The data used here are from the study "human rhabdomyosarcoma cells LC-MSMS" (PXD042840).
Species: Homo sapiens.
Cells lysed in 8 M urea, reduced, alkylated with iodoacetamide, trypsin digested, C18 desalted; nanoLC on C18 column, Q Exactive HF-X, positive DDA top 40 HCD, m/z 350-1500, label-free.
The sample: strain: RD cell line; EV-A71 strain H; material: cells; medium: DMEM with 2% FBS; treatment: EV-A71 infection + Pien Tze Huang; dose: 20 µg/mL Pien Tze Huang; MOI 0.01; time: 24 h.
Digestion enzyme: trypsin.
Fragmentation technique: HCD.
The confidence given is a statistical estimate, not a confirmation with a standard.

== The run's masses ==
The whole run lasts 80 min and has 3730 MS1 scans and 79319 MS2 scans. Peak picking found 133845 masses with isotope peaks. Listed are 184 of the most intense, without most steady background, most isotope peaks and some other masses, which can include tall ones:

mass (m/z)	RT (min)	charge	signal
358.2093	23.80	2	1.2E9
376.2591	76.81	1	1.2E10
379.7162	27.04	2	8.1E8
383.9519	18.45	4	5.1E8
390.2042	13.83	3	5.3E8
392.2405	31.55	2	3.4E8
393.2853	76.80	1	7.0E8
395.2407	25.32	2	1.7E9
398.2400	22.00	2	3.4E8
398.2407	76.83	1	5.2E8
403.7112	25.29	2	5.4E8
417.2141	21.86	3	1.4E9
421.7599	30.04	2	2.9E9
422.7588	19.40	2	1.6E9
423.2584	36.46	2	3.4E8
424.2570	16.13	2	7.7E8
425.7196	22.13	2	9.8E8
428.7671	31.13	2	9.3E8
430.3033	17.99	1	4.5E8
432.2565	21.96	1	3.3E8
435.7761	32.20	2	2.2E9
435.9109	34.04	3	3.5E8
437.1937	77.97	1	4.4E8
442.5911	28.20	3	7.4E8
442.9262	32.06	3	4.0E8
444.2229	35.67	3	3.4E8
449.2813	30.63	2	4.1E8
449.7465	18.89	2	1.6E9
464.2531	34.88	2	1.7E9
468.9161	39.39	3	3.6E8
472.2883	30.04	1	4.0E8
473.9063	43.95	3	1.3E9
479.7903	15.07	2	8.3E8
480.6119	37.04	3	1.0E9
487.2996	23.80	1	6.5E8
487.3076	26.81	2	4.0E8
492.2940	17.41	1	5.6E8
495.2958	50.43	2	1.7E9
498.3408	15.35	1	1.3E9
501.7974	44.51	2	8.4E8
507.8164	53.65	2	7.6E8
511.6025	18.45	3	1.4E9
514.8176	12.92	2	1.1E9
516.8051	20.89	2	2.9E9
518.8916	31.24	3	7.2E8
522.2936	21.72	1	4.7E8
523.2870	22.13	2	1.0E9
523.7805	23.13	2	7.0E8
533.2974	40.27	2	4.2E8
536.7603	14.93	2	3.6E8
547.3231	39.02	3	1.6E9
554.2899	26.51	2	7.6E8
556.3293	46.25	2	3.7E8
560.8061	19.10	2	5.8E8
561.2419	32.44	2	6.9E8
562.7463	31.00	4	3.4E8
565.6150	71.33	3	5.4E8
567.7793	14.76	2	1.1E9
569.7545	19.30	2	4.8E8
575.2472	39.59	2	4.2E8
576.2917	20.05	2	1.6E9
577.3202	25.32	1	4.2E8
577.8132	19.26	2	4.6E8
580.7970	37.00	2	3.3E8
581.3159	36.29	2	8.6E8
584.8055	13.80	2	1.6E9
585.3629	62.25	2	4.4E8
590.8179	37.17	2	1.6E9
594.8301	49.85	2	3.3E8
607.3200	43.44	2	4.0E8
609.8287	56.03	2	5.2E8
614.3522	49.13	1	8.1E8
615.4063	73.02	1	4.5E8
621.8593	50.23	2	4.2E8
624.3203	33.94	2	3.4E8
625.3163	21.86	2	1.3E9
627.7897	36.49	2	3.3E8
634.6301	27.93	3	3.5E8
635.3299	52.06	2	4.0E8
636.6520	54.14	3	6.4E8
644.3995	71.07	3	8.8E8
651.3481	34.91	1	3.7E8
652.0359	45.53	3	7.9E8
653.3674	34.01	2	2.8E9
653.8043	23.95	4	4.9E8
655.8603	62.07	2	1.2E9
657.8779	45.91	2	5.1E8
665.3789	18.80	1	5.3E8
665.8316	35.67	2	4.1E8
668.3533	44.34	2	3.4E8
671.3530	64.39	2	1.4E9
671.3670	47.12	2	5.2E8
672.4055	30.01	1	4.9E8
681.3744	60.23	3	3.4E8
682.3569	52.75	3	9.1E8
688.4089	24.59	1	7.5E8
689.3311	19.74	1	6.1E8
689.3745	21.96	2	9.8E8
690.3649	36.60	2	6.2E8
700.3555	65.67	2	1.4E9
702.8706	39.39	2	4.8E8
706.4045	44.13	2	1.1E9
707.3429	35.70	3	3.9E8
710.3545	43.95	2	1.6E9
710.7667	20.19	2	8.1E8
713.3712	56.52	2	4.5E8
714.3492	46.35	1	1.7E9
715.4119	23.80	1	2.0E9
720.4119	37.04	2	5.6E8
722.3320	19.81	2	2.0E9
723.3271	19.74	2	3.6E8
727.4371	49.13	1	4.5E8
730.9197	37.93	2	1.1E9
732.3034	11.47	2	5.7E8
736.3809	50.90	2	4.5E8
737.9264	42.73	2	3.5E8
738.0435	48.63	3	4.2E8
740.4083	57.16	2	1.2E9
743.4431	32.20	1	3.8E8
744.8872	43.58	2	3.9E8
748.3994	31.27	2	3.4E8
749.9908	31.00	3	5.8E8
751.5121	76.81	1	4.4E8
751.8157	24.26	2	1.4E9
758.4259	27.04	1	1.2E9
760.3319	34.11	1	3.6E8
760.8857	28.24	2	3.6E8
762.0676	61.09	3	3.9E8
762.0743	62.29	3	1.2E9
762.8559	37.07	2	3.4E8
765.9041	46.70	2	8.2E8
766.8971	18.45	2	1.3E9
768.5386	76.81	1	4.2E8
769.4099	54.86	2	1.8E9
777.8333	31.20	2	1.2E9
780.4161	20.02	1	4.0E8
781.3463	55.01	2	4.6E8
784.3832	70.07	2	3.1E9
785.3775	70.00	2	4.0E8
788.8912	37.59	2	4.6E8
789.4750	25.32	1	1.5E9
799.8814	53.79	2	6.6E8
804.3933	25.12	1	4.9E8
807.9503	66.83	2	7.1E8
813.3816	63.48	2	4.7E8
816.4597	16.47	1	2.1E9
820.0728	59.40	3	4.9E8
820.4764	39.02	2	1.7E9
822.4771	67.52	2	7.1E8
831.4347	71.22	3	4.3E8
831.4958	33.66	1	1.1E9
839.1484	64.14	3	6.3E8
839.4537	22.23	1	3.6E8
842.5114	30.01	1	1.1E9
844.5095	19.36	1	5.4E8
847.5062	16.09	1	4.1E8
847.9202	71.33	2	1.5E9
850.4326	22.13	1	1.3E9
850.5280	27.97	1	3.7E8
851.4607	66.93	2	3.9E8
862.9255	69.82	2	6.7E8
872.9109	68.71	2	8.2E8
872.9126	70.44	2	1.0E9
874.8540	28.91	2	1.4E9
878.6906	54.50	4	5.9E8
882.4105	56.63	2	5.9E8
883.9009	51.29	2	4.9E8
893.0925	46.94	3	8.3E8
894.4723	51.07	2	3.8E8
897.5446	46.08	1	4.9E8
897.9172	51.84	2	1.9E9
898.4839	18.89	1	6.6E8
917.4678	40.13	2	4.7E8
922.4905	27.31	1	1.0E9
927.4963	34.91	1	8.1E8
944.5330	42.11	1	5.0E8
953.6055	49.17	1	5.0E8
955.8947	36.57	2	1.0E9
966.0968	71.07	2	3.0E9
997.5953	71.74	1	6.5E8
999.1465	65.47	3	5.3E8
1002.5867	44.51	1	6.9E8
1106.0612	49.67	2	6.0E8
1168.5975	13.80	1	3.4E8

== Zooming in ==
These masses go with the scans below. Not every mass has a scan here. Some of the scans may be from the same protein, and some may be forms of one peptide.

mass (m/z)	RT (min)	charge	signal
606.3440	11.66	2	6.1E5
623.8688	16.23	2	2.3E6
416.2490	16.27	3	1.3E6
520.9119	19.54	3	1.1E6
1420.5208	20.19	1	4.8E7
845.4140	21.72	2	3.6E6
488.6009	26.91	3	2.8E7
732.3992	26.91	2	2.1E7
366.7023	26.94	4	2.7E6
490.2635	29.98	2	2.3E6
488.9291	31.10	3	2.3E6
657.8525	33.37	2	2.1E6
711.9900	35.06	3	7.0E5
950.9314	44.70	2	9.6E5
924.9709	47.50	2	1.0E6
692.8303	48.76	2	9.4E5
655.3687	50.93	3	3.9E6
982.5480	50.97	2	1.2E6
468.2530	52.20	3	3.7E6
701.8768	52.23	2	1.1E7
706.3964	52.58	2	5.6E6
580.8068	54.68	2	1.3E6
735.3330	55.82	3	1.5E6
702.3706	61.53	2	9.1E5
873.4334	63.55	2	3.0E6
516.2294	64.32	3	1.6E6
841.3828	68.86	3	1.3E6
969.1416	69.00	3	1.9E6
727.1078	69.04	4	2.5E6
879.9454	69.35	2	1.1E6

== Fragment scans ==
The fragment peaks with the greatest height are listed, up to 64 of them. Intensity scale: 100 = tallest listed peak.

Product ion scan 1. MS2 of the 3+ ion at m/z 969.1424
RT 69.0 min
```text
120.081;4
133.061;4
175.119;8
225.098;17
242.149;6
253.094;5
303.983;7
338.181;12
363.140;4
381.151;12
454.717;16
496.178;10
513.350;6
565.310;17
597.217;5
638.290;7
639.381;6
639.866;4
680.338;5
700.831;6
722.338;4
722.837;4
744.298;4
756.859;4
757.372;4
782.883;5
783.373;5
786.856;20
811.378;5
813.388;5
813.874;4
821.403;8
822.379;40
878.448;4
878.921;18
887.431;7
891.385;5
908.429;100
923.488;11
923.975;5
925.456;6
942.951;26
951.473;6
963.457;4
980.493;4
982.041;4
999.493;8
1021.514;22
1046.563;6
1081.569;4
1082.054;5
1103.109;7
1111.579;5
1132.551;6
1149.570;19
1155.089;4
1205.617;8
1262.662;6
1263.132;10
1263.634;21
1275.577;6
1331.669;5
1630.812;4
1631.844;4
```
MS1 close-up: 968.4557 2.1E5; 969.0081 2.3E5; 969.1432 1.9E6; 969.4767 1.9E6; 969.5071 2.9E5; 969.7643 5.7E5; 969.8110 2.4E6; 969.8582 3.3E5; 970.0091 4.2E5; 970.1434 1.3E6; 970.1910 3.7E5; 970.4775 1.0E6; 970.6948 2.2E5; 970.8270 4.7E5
Potential peptides:
1. DQHDTFFLRDPAEALQLPMDYVQR (prob. 0.99)
Matched peaks: y7 = 908.429, b14^2 = 822.379, b16^2 = 942.951, y8 = 1021.514, y21^2 iso1 = 1263.634, b13^2 = 786.856, y9 = 1149.570, b15^2 = 878.921, int(HD-CO) = 225.098, y4 = 565.310, y7^2 = 454.717, b3 = 381.151, y21^2 = 1263.132, b4 = 496.178, b17^2 = 999.493, y20^2 = 1205.617, y1 = 175.119, b10^2 = 638.290, y9-NH3 = 1132.551, y10 = 1262.662, int(LQ) = 242.149, y16^2 = 951.473, b10 = 1275.577, y6 = 811.378, int(HD) = 253.094, y22^2 = 1331.669, b5 = 597.217, y5 = 680.338, b14-NH3^2 = 813.874, b12^2 iso1 = 722.837, Imm-F = 120.081, y18^2 = 1081.569, b12^2 = 722.338, b3-H2O = 363.140, y14 = 1630.812, y19^2 = 1155.089, b6 = 744.298, p-NH3^3 = 963.457

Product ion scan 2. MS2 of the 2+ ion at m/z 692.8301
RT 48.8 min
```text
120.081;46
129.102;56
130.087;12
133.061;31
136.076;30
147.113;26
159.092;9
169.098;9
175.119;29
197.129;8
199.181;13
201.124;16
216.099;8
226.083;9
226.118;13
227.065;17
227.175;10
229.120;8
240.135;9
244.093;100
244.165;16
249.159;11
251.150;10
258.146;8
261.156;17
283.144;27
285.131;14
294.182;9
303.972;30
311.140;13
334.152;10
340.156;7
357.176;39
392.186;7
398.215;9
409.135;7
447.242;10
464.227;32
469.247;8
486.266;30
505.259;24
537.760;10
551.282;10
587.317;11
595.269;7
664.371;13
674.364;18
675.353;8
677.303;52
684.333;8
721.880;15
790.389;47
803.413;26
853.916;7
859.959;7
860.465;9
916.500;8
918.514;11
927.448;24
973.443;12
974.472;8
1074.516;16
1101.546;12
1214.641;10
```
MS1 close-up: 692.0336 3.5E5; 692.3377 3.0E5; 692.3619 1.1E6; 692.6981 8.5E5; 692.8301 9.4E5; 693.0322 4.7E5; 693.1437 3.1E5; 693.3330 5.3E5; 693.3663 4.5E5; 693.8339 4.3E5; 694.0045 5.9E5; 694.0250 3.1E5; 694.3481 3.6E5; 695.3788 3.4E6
Potential peptides:
1. FYFHLGDAMQR (prob. 0.99)
Matched peaks: int(GDA) = 244.093, y6 = 677.303, y7 = 790.389, Imm-F = 120.081, int(LGDA) = 357.176, y8^2 = 464.227, Imm-Y = 136.076, y1 = 175.119, a2 = 283.144, y4 = 505.259, y8 = 927.448, y9 = 1074.516, b2 = 311.140, y9^2 = 537.760, b4 = 595.269

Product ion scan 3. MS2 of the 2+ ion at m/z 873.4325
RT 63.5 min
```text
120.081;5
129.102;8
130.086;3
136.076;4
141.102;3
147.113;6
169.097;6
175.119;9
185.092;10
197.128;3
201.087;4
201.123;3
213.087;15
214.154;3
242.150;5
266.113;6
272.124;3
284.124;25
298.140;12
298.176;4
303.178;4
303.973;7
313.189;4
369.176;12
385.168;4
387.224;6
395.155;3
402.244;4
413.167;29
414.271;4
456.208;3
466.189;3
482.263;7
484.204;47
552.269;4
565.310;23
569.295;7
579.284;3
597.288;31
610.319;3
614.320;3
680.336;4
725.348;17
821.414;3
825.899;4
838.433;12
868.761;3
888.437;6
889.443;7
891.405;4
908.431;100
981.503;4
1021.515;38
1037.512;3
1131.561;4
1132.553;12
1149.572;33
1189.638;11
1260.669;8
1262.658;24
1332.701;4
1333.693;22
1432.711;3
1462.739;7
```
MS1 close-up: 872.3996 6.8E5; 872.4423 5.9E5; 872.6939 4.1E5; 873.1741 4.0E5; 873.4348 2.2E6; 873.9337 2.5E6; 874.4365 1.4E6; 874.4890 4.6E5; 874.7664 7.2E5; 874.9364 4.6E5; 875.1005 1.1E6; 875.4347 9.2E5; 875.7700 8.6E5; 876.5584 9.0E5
Against scan 1, this peptide measures about 1159.55 Da lighter. The peaks in common include that scan's y1, y4, y5, y7, y8, y9 and y10.
Potential peptides:
1. DPAEALQLPMDYVQR (prob. 0.99)
Matched peaks: y7 = 908.431, b5 = 484.204, y8 = 1021.515, y9 = 1149.572, b6 = 597.288, b4 = 413.167, b3 = 284.124, y10 = 1262.658, y4 = 565.310, y11 = 1333.693, b7 = 725.348, b2 = 213.087, int(PAEA) = 369.176, int(PAE) = 298.140, b8 = 838.433, y9-NH3 = 1132.553, a2 = 185.092, y1 = 175.119, a6 = 569.295, y12 = 1462.739, int(PAEAL) = 482.263, b3-H2O = 266.113, int(PA) = 169.097, int(LQ) = 242.150, Imm-Y = 136.076, int(AE) = 201.087, y9-H2O = 1131.561, y7-NH3 = 891.405, y5 = 680.336, int(ALQ) = 313.189, y2 = 303.178, y3 = 402.244, a5 = 456.208, int(AEA) = 272.124, b4-H2O = 395.155, int(LQ-CO) = 214.154, b5-H2O = 466.189, int(PAEALQ) = 610.319, int(PA-CO) = 141.102

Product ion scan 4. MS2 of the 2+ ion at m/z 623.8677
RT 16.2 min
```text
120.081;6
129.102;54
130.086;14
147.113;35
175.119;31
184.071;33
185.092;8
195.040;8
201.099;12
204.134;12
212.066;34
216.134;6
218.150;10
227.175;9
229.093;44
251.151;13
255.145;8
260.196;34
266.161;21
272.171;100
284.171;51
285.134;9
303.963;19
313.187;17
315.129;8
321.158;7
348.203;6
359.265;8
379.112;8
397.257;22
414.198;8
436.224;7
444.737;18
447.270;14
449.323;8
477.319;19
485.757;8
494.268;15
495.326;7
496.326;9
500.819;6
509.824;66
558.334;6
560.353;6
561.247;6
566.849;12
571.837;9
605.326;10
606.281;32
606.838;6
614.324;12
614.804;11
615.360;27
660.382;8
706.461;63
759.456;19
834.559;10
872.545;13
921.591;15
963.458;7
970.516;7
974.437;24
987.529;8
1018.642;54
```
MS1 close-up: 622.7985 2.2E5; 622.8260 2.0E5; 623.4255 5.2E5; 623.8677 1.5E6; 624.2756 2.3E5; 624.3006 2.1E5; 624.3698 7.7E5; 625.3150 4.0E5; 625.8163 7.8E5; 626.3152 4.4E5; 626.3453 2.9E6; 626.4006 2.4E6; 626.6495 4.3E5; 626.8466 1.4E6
Potential peptides:
1. NNPSKPLHVIK (prob. 0.99)
Matched peaks: y9^2 = 509.824, y6 = 706.461, y1-H2O = 129.102, y9 = 1018.642, b2 = 229.093, y1 = 147.113, y2 = 260.196, b2-NH3 = 212.066, p-NH3^2 = 615.360, b8^2 = 444.737, int(PSK) = 313.187, b9^2 = 494.268, y8 = 921.591, int(PLHV) = 447.270, y1-NH3 = 130.086, int(LH) = 251.151, y10^2 = 566.849, a2 = 201.099, y7 = 834.559, y4 = 496.326, int(PSKPLH) = 660.382, y3 = 359.265, b9-NH3^2 = 485.757, int(PS) = 185.092, b9 = 987.529, b8-NH3^2 = 436.224, b9-NH3 = 970.516, int(PLH) = 348.203, y10-NH3^2 = 558.334, y9-H2O^2 = 500.819, int(PLHVI) = 560.353, int(SK) = 216.134

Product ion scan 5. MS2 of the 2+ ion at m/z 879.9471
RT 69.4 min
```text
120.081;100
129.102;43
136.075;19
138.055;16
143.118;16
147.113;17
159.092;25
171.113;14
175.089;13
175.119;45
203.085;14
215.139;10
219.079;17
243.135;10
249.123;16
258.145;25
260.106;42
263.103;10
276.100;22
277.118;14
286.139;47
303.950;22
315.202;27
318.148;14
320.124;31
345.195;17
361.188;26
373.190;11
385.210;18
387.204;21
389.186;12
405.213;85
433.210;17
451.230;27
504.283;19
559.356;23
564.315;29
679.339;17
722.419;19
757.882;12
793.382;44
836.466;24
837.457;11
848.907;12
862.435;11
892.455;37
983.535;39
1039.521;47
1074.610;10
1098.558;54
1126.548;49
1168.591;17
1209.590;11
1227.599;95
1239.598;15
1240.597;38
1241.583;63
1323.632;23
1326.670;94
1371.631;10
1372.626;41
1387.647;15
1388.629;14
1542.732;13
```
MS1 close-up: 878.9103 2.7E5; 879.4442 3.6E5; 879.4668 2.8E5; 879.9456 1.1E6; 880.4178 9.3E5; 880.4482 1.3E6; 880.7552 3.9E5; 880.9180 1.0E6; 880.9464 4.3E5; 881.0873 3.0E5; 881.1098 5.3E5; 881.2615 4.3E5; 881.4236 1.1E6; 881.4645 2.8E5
Potential peptides:
1. FN[Deamidated]GIVEDFNYGTLLR (prob. 0.90)
Matched peaks: Imm-F = 120.081, y10 = 1227.599, y11 = 1326.670, a4 = 405.213, y9 = 1098.558, int(N[Deamidated]GI) = 286.139, y1 = 175.119, y8 = 983.535, b3 = 320.124, y7 = 836.466, y5 = 559.356, y6 = 722.419, Imm-Y = 136.075, int(N[Deamidated]GIV) = 385.210, b4 = 433.210, y10-H2O = 1209.590, b2 = 263.103

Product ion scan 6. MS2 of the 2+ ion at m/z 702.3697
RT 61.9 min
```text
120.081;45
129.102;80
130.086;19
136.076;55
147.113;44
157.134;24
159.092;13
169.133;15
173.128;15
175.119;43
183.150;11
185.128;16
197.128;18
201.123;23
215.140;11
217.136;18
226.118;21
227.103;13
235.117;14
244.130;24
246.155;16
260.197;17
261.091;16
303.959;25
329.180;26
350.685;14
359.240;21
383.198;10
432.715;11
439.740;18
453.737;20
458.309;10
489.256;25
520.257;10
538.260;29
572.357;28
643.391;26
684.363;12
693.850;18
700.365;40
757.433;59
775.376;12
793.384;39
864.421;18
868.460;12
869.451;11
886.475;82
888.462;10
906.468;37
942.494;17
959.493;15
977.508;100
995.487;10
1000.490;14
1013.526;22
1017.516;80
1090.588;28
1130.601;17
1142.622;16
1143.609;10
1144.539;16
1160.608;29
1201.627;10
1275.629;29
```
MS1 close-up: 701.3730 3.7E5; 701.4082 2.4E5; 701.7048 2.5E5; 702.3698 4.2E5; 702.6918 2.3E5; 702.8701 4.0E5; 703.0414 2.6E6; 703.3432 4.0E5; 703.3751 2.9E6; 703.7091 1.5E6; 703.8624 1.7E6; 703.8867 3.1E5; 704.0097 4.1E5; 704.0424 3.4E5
Potential peptides:
1. KN[Deamidated]FATSLYSMIK (prob. 0.99)
Matched peaks: y1-H2O = 129.102, Imm-Y = 136.076, Imm-F = 120.081, y1 = 147.113, y11 = 1275.629, y10 = 1160.608, b2 = 244.130, y9 = 1013.526, b2-H2O = 226.118, y1-NH3 = 130.086, p-NH3^2 = 693.850, y2 = 260.197, y8 = 942.494, b10 = 1144.539, b2-NH3 = 227.103, b9-H2O = 995.487

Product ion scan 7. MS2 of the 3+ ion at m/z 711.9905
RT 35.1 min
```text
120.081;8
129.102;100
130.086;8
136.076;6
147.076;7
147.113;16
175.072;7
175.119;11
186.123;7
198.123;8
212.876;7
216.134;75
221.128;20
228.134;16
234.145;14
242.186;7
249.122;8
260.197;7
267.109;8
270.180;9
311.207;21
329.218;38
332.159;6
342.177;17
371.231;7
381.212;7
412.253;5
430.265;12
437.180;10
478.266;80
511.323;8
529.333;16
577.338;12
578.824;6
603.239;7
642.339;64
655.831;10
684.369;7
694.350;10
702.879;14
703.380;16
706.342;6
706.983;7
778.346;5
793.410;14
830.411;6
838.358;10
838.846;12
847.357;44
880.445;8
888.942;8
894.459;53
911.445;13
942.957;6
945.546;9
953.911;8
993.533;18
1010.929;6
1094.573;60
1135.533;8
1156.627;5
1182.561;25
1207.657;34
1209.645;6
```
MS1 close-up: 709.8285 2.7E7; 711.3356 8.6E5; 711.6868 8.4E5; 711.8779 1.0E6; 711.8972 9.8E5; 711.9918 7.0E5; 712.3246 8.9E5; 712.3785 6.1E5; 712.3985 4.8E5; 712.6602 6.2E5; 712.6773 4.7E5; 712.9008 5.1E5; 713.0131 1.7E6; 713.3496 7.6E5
Potential peptides:
1. INNVPAEGENEVNNELANR and a calcium ion in place of two protons (+37.947 Da), position not fixed by the fragments (prob. 0.40)
Matched peaks: y15^2 = 847.357, b3 = 342.177, b2 = 228.134, y15-NH3^2 = 838.846, y1 = 175.119, y15-H2O^2 = 838.358, y17^2 = 953.911, y7 = 830.411, y18^2 = 1010.929

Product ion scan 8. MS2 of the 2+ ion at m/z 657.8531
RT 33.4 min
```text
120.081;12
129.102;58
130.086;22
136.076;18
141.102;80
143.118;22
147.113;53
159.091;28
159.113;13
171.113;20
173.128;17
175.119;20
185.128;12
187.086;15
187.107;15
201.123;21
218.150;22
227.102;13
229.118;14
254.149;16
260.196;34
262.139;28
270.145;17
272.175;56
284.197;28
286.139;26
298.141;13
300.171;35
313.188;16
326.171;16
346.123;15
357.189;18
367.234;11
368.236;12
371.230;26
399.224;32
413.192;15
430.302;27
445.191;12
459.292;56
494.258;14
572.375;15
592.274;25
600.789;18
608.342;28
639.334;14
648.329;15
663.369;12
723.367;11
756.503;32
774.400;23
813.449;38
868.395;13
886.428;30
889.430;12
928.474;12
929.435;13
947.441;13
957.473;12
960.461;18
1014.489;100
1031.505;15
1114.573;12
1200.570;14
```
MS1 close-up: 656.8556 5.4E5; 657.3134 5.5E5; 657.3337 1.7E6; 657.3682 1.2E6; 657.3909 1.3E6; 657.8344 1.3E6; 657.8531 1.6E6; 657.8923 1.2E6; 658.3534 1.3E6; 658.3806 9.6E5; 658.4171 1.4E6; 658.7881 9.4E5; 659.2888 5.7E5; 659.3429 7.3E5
Potential peptides:
1. GILAADE[Dehydrated]STGSIAK (prob. 0.75)
2. GILAAD[Dehydrated]ESTGSIAK (prob. 0.10)
Matched peaks (first sequence): y1-H2O = 129.102, y1 = 147.113, b3 = 284.197, y8 = 774.400, a2 = 143.118, y1-NH3 = 130.086, y2 = 218.150, y2-NH3 = 201.123, b2 = 171.113, y10 = 960.461, y11 = 1031.505, y9 = 889.430, y7 = 663.369

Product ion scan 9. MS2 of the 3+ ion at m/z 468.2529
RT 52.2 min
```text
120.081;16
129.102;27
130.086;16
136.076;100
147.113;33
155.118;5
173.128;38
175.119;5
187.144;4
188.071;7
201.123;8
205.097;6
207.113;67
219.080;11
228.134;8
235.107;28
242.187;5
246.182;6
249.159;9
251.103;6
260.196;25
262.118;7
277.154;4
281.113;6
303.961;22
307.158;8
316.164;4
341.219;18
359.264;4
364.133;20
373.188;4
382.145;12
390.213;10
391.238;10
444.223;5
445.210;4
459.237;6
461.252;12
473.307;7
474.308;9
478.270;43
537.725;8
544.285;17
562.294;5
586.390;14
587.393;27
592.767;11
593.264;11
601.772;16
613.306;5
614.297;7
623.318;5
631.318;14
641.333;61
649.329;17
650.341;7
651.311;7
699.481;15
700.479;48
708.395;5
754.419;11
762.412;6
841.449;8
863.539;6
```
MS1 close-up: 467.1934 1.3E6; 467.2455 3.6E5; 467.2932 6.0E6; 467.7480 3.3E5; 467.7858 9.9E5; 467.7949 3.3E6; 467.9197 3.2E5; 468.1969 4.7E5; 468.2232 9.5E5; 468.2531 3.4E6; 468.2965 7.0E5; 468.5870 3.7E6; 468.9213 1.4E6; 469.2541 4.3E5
Potential peptides:
1. KNFATSLYSMIK (prob. 0.99)
Matched peaks: Imm-Y = 136.076, y5 = 641.333, y4 = 478.270, int(SL-CO) = 173.128, y1 = 147.113, y1-H2O = 129.102, y2 = 260.196, int(YSM-H2O) = 364.133, b5-H2O = 544.285, b6 = 649.329, y1-NH3 = 130.086, Imm-F = 120.081, b6-H2O = 631.318, int(YSM) = 382.145, b4 = 461.252, y6 = 754.419, int(SM) = 219.080, y3 = 391.238, b3 = 390.213, int(LY-CO) = 249.159, int(SL) = 201.123, y7 = 841.449, int(NF) = 262.118, b7 = 762.412, int(YS) = 251.103, b5 = 562.294, y2-H2O = 242.187, y5-H2O = 623.318, b4-NH3 = 444.223, b6-H2O^2 = 316.164, int(LY) = 277.154, b3-NH3 = 373.188
Further peaks fit a co-eluting peptide: AYILNLVK [z=2] - b2 = 235.107, y2 = 246.182, y3 = 359.264, y4 = 473.307, y5 = 586.390, y6 = 699.481

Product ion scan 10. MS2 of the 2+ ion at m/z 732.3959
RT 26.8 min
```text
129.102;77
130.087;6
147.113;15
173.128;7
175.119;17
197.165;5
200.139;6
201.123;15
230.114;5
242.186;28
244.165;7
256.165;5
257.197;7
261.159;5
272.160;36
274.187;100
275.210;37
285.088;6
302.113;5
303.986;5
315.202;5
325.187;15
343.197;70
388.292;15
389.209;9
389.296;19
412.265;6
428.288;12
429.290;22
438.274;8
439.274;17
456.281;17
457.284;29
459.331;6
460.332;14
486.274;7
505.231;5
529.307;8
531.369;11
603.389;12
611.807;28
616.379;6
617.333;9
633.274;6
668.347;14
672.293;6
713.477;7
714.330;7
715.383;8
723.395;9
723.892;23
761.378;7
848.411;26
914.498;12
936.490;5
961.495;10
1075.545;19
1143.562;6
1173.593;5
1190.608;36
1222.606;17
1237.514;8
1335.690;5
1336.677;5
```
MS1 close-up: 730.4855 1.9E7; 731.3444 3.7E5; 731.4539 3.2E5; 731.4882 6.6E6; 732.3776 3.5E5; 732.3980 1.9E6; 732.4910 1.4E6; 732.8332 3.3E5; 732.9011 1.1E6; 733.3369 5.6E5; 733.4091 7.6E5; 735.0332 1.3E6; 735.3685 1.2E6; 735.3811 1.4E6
Potential peptides:
1. KLFNLSKEDDVR (prob. 0.99)
Matched peaks: y2 = 274.187, b10 = 1190.608, b2 = 242.186, y10^2 = 611.807, y7 = 848.411, y9 = 1075.545, y1 = 175.119, y10 = 1222.606, y11^2 = 668.347, y8 = 961.495, p-H2O^2 = 723.395, y6 = 761.378, b4-NH3 = 486.274, b5 = 616.379, y11 = 1335.690

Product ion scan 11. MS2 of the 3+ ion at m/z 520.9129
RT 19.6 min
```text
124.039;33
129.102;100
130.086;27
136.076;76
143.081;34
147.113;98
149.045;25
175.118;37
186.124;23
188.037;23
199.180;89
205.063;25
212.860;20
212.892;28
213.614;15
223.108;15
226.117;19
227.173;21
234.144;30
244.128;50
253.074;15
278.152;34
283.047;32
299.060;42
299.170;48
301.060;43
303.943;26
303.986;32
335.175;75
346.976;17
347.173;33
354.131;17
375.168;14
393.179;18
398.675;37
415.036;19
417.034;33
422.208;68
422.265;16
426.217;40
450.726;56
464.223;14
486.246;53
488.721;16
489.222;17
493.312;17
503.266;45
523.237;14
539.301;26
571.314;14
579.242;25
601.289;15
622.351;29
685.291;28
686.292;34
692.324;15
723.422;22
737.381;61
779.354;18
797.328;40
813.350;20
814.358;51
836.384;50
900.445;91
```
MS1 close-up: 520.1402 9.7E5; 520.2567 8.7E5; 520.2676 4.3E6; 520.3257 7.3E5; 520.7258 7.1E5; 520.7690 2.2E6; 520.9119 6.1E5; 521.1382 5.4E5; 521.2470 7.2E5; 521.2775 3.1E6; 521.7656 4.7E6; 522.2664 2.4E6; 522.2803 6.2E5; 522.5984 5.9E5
Potential peptides:
1. C[Pyro-carbamidomethyl]HTTHSMALIHNR (prob. 0.30)
Matched peaks: y3 = 426.217, y1 = 175.118, b12-NH3^2 = 685.291, y4 = 539.301, y6 = 723.422, b6^2 = 354.131, y3^2 = 213.614, a2 = 253.074

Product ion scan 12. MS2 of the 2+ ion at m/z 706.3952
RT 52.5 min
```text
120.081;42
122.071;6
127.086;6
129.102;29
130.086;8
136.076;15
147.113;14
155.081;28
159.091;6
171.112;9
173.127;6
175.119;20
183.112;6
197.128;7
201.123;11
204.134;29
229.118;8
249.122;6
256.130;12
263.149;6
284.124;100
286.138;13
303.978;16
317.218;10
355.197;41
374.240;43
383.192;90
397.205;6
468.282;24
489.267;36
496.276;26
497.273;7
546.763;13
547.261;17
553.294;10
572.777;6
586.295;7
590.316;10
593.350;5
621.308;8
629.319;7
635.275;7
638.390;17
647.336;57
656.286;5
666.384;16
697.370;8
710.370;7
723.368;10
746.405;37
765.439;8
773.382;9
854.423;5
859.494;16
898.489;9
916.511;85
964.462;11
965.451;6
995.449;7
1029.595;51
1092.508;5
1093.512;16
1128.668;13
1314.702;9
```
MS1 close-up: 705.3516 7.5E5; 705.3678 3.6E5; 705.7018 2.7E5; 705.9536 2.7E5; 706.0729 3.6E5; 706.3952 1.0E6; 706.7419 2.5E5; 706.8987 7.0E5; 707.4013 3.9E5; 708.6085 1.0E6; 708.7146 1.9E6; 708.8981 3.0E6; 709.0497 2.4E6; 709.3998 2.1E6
Potential peptides: no confident match

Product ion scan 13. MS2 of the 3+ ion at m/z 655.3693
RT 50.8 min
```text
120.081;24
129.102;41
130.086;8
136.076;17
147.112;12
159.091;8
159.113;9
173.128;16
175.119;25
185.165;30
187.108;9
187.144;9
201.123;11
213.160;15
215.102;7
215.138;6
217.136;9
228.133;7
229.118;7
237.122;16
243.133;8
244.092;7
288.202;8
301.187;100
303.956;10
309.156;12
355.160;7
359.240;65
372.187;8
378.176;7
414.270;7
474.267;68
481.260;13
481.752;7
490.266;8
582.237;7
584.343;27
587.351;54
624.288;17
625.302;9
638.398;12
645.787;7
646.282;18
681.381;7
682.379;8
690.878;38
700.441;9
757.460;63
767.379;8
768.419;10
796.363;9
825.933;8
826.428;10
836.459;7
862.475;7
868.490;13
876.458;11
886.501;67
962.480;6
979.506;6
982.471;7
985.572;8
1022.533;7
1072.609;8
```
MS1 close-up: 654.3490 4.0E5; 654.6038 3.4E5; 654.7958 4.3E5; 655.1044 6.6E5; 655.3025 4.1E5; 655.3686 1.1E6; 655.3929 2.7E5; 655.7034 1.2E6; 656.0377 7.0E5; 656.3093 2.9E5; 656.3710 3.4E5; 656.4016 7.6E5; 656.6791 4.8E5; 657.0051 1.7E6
Potential peptides:
1. VLKDQPPNSVEGLLN[Deamidated]ALR (prob. 0.99)
Matched peaks: y4 = 474.267, y8 = 886.501, y3 = 359.240, y7 = 757.460, y5 = 587.351, y13^2 = 690.878, a2 = 185.165, b5 = 584.343, y1 = 175.119, b2 = 213.160, b9-H2O^2 = 481.260, y8-H2O = 868.490, int(PPN) = 309.156, int(VE-CO) = 201.123, y16^2 = 876.458, y6 = 700.441, int(SV) = 187.108, int(SV-CO) = 159.113, y9 = 985.572, y10 = 1072.609, b9^2 = 490.266, int(KDQ) = 372.187, y2 = 288.202, int(DQ) = 244.092, b9-NH3^2 = 481.752, int(VE) = 229.118, b6 = 681.381, b9-NH3 = 962.480, b9 = 979.506

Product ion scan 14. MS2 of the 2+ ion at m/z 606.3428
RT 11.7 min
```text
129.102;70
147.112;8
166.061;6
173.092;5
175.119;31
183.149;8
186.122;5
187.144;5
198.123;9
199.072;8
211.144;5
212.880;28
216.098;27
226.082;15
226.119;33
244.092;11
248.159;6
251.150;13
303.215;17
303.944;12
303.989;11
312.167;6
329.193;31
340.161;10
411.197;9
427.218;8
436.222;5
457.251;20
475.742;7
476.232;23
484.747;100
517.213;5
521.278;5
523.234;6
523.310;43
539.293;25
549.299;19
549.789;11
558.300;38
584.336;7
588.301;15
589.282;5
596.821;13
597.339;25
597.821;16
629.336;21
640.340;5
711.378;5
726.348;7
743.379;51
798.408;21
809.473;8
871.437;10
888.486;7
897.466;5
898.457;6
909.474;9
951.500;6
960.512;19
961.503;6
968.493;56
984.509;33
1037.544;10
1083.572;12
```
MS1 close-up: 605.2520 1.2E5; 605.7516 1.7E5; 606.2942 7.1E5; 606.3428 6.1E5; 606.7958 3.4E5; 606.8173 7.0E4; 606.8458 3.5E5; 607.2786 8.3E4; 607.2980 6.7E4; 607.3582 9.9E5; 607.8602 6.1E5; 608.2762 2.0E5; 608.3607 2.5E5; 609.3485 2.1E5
Potential peptides:
1. KVSVSATPGHTK (prob. 0.99)
Matched peaks: y1-H2O = 129.102, y10 = 984.509, p-H2O^2 = 597.339, y5 = 539.293, y8 = 798.408, p-NH3^2 = 597.821, y11 = 1083.572, y1 = 147.112, y2 = 248.159, y7 = 711.378, b2-NH3 = 211.144, y5-H2O = 521.278, y9 = 897.466, y6 = 640.340
Further peaks fit a co-eluting peptide: NEPQNATGAPGR [z=2] - y1 = 175.119, b2 = 244.092, y3 = 329.193, y5 = 457.251, y6 = 558.300, y7 = 629.336, y8 = 743.379, y9 = 871.437, y10 = 968.493

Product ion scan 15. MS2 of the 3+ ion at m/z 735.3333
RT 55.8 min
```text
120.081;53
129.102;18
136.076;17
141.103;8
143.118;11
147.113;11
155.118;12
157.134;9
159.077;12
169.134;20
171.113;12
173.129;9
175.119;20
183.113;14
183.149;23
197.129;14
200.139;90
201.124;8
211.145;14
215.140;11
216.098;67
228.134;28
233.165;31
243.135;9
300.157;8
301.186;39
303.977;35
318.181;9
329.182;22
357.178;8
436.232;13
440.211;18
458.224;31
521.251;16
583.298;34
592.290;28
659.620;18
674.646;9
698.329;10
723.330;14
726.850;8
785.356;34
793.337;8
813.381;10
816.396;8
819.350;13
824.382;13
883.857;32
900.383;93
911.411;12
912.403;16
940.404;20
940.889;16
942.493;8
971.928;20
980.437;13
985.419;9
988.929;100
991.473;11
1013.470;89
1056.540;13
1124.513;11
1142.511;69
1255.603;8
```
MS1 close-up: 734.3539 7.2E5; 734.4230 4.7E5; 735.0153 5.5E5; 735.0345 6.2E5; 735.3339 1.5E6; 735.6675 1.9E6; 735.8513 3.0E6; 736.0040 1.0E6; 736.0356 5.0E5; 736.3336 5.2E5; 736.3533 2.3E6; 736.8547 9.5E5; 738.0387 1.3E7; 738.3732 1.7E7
Potential peptides:
1. NLPIENTTDC[Carbamidomethyl]LSTMASVC[Carbamidomethyl]R with a sodium ion in place of a proton (+21.982 Da) (unlocalised) (prob. 0.90)
Matched peaks: y17^2 = 988.929, a2 = 200.139, y15^2 = 883.857, int(IENT) = 458.224, y5 = 592.290, b2 = 228.134, y16^2 = 940.404, y1 = 175.119, y17^3 = 659.620, y4 = 521.251, y6 = 723.330, y14^2 = 819.350, y7 = 824.382, y8 = 911.411, int(IEN) = 357.178

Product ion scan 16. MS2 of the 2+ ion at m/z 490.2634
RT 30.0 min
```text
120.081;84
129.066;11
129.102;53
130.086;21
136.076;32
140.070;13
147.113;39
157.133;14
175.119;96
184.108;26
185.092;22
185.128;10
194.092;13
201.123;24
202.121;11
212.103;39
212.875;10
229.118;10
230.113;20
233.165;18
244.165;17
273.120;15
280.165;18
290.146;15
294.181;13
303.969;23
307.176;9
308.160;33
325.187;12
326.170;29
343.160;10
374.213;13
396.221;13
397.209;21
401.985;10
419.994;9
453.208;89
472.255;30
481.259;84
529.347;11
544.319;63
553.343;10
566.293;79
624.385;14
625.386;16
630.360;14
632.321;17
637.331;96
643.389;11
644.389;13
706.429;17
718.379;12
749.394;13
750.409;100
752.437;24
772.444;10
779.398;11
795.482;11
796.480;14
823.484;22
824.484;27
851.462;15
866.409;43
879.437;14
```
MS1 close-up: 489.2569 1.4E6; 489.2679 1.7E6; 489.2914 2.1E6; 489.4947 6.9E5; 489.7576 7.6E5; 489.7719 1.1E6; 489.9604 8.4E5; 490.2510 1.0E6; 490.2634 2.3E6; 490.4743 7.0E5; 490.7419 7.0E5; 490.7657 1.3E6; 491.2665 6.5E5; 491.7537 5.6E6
Potential peptides:
1. QTLAIYDR (prob. 0.99)
Matched peaks: y6 = 750.409, y1 = 175.119, y5 = 637.331, y3 = 453.208, p-H2O^2 = 481.259, y4 = 566.293, b2-H2O = 212.103, Imm-Y = 136.076, b3-NH3 = 326.170, b4-NH3 = 397.209, b2 = 230.113, y7 = 851.462, y2 = 290.146, y2-NH3 = 273.120, int(LA-CO) = 157.133, b4-H2O = 396.221, b3-H2O = 325.187, a2 = 202.121, int(LA) = 185.128

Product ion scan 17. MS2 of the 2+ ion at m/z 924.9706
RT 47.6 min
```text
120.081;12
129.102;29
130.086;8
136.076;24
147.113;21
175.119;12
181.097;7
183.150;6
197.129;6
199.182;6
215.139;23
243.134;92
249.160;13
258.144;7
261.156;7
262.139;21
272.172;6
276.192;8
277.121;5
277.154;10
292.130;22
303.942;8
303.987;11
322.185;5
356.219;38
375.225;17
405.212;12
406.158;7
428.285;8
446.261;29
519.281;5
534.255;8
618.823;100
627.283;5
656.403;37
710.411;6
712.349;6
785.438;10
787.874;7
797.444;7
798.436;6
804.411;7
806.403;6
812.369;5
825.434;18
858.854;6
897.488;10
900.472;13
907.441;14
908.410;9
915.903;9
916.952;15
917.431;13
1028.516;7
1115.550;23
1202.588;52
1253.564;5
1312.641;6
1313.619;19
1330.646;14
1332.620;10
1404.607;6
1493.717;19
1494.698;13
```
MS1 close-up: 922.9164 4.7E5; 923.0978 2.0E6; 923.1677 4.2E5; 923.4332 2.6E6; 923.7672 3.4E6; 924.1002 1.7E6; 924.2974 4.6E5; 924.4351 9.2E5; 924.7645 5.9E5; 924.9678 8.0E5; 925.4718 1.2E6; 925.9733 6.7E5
Potential peptides:
1. LEIYQSSQDEPIALDK (prob. 0.99)
Matched peaks: b2 = 243.134, y11 = 1202.588, b3 = 356.219, y6 = 656.403, y1-H2O = 129.102, y4 = 446.261, Imm-Y = 136.076, a2 = 215.139, y10 = 1115.550, int(YQ) = 292.130, y2 = 262.139, y1 = 147.113, y12-NH3 = 1313.619, y13 = 1493.717, y3 = 375.225, y12 = 1330.646, int(IY-CO) = 249.160, y8 = 900.472, int(IYQ) = 405.212, int(IY) = 277.154, y7 = 785.438, int(EIYQ) = 534.255, y1-NH3 = 130.086, y9 = 1028.516, y12-H2O = 1312.641, b4 = 519.281

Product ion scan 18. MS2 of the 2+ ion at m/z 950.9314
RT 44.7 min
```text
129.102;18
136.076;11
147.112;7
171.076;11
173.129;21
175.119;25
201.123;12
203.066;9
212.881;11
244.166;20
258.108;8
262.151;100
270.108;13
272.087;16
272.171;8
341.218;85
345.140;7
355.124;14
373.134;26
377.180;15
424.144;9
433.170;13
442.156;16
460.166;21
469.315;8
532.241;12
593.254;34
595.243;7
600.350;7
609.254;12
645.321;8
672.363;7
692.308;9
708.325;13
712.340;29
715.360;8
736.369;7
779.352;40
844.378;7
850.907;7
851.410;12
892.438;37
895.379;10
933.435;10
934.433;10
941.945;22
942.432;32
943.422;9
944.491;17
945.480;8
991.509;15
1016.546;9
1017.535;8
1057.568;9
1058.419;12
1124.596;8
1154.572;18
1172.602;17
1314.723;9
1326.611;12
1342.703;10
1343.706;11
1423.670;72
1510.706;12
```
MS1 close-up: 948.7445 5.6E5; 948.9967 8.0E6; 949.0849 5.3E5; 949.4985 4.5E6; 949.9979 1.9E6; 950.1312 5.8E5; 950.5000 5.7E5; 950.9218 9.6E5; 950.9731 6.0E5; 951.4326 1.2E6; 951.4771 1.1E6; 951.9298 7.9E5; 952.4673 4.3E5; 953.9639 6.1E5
Potential peptides:
1. DSSTSPGDYVLSVSEN[Deamidated]SR (prob. 0.99)
Matched peaks: y2 = 262.151, y13 = 1423.670, y7 = 779.352, y8 = 892.438, y5 = 593.254, y13^2 = 712.340, b4-H2O = 373.134, y1 = 175.119, b5-H2O = 460.166, int(LS-CO) = 173.129, y10 = 1154.572, b3-H2O = 272.087, y3 = 377.180, y9 = 991.509, int(PGD) = 270.108, int(PGDY) = 433.170, int(LS) = 201.123, y12 = 1326.611, int(PGDYV) = 532.241, y14 = 1510.706, Imm-Y = 136.076, b2 = 203.066, int(PGDYVL) = 645.321

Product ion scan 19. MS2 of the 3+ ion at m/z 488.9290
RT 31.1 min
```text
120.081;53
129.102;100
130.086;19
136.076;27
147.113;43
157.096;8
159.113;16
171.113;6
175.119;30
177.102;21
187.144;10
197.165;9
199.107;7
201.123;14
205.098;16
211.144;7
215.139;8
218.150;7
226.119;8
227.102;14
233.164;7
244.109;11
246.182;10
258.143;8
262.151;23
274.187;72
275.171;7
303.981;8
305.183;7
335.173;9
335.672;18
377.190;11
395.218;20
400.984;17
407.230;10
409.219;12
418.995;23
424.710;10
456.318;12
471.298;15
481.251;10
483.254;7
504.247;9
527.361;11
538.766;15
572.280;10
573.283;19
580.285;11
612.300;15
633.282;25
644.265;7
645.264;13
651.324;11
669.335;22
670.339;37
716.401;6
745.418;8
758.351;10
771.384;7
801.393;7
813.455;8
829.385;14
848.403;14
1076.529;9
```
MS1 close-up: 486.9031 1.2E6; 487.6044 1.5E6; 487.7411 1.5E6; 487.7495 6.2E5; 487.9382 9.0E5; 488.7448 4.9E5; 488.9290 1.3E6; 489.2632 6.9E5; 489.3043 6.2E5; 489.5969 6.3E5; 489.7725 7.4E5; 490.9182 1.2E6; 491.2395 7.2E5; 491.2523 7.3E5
Against scan 10, this peptide measures about 0.99 Da heavier. The peaks in common include scan 10's y1, y2 and y7. Shifted by that mass, divided by the ion's charge: that scan's y9 to 1076.529, y10^2 to 612.300.
Potential peptides:
1. KLFN[Deamidated]LSKEDDVR (prob. 0.99)
Matched peaks: y2 = 274.187, Imm-F = 120.081, y1 = 175.119, y5 = 633.282, y9^2 = 538.766, y10^2 = 612.300, y7 = 848.403, y4-NH3^2 = 244.109, y8^2 = 481.251, y7^2 = 424.710, y4 = 504.247, y9 = 1076.529, p-NH3^3 = 483.254

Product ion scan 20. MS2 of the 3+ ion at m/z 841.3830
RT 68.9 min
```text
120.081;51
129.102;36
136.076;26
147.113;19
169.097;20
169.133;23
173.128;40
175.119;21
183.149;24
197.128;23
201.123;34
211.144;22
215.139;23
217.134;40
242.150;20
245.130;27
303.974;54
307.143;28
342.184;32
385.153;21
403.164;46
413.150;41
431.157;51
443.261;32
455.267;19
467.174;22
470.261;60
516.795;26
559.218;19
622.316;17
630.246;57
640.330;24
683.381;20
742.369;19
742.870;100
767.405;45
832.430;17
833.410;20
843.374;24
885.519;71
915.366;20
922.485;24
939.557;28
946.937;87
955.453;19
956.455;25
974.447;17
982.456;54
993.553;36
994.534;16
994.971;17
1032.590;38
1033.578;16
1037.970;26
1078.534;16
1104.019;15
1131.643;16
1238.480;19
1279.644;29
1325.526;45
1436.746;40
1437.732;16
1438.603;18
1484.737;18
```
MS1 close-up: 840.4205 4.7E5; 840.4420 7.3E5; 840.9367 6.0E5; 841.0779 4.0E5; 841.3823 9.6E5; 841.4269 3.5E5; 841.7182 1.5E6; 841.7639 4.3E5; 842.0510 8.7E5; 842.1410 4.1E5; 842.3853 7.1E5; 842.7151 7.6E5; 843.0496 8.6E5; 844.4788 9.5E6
Potential peptides:
1. C[Carbamidomethyl]SSLQ[Ammonia-loss]APIMLLSGHEGEVYC[Carbamidomethyl]C[Carbamidomethyl]K (prob. 0.55)
Matched peaks: b18^2 = 946.937, b6 = 630.246, y17^2 = 982.456, y11 = 1325.526, y1-H2O = 129.102, int(PIM) = 342.184, y2 = 307.143, y18^2 = 1037.970, Imm-Y = 136.076, y3 = 467.174, y7 = 915.366, b5 = 559.218, y1 = 147.113, int(PIML) = 455.267, y10 = 1238.480, y12 = 1438.603

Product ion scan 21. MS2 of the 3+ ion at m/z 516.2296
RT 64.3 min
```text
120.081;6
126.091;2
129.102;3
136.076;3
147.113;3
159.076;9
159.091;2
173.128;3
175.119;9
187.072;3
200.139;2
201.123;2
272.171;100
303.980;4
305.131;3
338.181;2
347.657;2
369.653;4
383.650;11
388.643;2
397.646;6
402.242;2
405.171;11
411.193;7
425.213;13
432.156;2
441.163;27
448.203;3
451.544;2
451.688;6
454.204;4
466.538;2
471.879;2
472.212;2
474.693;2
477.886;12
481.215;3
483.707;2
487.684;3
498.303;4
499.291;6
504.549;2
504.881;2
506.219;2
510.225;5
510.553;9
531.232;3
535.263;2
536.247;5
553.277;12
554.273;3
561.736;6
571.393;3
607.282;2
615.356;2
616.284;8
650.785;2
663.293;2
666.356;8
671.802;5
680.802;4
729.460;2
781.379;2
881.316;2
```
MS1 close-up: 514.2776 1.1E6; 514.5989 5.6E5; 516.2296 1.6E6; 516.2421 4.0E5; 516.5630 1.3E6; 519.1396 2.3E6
Potential peptides:
1. DAEGILEDLQSYR + a calcium ion in place of two protons (+37.947 Da) (site open) (prob. 0.90)
Matched peaks: y3 = 425.213, y12^3 = 477.886, y4 = 553.277, p-NH3^3 = 510.553, y1 = 175.119, a2 = 159.076, y5 = 666.356, y10^2 = 616.284, y10^3 = 411.193, p-H2O^3 = 510.225, y4-NH3 = 536.247, y11-H2O^2 = 671.802, y11^2 = 680.802, y11^3 = 454.204, b2 = 187.072, Imm-Y = 136.076, y8^2 = 531.232, y6 = 781.379, y7^2 = 474.693, y2 = 338.181, y10-H2O^2 = 607.282, y4-H2O = 535.263, b8 = 881.316

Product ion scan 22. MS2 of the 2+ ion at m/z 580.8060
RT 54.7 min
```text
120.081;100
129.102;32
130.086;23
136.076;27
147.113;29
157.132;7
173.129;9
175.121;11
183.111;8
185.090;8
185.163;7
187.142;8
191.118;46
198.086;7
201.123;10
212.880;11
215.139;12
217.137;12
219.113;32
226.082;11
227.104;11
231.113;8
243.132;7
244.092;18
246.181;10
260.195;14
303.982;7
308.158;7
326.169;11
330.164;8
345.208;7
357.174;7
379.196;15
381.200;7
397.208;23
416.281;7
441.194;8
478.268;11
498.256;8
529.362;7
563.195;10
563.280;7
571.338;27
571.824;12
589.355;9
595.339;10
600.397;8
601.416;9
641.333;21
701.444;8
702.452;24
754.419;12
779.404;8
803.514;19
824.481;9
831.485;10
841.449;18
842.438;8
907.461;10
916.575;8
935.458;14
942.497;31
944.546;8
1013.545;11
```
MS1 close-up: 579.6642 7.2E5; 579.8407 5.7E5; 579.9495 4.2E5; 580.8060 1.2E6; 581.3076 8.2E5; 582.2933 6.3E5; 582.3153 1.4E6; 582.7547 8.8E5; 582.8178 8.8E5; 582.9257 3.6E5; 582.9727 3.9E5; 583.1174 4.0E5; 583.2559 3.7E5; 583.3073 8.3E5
Compared with scan 9, this peptide measures about 242.14 Da lighter. Shared peaks include that scan's y1, y2, y4, y5, y6 and y7. Shifted by that mass: scan 9's b4 to 219.113 (b2 here).
Potential peptides:
1. FATSLYSMIK (prob. 0.99)
Matched peaks: Imm-F = 120.081, a2 = 191.118, y1-H2O = 129.102, b2 = 219.113, y8 = 942.497, y1 = 147.113, Imm-Y = 136.076, y1-NH3 = 130.086, y5 = 641.333, y7 = 841.449, y2 = 260.195, y6 = 754.419, y4 = 478.268, int(SL) = 201.123, int(SL-CO) = 173.129, int(SL-H2O) = 183.111

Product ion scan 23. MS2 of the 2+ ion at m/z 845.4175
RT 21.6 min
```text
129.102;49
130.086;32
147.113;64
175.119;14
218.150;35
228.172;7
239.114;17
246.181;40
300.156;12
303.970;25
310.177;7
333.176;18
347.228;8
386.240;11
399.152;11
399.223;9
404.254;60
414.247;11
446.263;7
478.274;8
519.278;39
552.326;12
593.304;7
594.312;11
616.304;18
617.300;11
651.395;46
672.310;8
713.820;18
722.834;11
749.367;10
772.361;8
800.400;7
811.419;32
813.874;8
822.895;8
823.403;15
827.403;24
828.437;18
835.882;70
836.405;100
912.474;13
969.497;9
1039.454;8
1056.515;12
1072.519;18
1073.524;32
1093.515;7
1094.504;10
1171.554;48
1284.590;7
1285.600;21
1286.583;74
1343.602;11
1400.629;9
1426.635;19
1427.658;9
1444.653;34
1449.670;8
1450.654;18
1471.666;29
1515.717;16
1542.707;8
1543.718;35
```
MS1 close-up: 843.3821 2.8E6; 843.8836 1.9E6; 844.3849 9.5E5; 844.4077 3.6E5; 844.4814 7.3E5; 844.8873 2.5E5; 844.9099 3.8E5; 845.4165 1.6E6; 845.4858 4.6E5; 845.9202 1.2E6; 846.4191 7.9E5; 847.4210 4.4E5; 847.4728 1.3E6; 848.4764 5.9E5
Potential peptides:
1. RGPQLVC[Carbamidomethyl]TGSDDGTVK (prob. 0.99)
Matched peaks: p-H2O^2 = 836.405, b12 = 1286.583, y1 = 147.113, y4 = 404.254, y1-H2O = 129.102, b11 = 1171.554, b6 = 651.395, y2 = 246.181, y5 = 519.278, b15 = 1543.718, b14 = 1444.653, b7 = 811.419, y1-NH3 = 130.086, b14-H2O = 1426.635, b14-H2O^2 = 713.820, y15-H2O = 1515.717, b8 = 912.474, b5 = 552.326, b10 = 1056.515, y4-H2O = 386.240, b13 = 1343.602, b14^2 = 722.834, y12-H2O^2 = 617.300, b9 = 969.497, b15^2 = 772.361, y3 = 347.228, b13^2 = 672.310, y2-H2O = 228.172

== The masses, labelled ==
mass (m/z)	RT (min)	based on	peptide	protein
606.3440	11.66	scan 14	KVSVSATPGHTK	LSG1
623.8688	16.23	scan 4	NNPSKPLHVIK	WDR1
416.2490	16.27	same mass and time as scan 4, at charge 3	NNPSKPLHVIK	WDR1
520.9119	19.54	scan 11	C[Pyro-carbamidomethyl]HTTHSMALIHNR (only a guess)	MCM4, if the peptide is right
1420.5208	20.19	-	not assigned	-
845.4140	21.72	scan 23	RGPQLVC[Carbamidomethyl]TGSDDGTVK	SNRNP40
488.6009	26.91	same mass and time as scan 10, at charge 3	KLFNLSKEDDVR	RPS6
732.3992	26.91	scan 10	KLFNLSKEDDVR	RPS6
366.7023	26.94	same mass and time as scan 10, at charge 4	KLFNLSKEDDVR	RPS6
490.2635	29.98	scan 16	QTLAIYDR	MRPL45
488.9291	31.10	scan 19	KLFN[Deamidated]LSKEDDVR	RPS6
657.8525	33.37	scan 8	GILAADE[Dehydrated]STGSIAK (site uncertain)	ALDOA
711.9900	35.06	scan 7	INNVPAEGENEVNNELANR with a calcium ion in place of two protons (+37.947 Da); the site is not settled (only a guess)	CYRIB, if the peptide is right
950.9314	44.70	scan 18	DSSTSPGDYVLSVSEN[Deamidated]SR	CRK
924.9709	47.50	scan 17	LEIYQSSQDEPIALDK	NOL4L
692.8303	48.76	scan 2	FYFHLGDAMQR	ASPH
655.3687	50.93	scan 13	VLKDQPPNSVEGLLN[Deamidated]ALR	CYRIB
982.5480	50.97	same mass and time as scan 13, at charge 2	VLKDQPPNSVEGLLN[Deamidated]ALR	CYRIB
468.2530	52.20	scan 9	KNFATSLYSMIK	ANXA5
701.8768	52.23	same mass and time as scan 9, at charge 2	KNFATSLYSMIK	ANXA5
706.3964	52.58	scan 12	not assigned	-
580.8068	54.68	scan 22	FATSLYSMIK	ANXA5
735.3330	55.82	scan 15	NLPIENTTDC[Carbamidomethyl]LSTMASVC[Carbamidomethyl]R plus a sodium ion in place of a proton (+21.982 Da), site not determined	CYRIB
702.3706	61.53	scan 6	KN[Deamidated]FATSLYSMIK	ANXA5
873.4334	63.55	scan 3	DPAEALQLPMDYVQR	FARSA
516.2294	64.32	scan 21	DAEGILEDLQSYR, carrying a calcium ion in place of two protons (+37.947 Da) at an undetermined site	CYRIB
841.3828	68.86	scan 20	C[Carbamidomethyl]SSLQ[Ammonia-loss]APIMLLSGHEGEVYC[Carbamidomethyl]C[Carbamidomethyl]K (uncertain)	SNRNP40, if the peptide is right
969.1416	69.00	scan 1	DQHDTFFLRDPAEALQLPMDYVQR	FARSA
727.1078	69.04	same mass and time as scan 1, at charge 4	DQHDTFFLRDPAEALQLPMDYVQR	FARSA
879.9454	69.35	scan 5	FN[Deamidated]GIVEDFNYGTLLR	PBDC1

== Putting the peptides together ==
- Scans 1 and 3: 2 peptides of Phenylalanine--tRNA ligase alpha subunit (FARSA, Q9Y285). These scans cover residues 272-295 of its 508 residues.
- Scans 6, 9 and 22: 2 peptides of Annexin A5 (ANXA5, P08758). These scans cover residues 290-301 of its 320 residues.
- Scans 13, 15 and 21: 3 peptides of CYFIP-related Rac1 interactor B (CYRIB, Q9NUQ9). These scans cover residues 45-57, 214-232 and 287-304 of its 324 residues. Scan 7 may belong here too.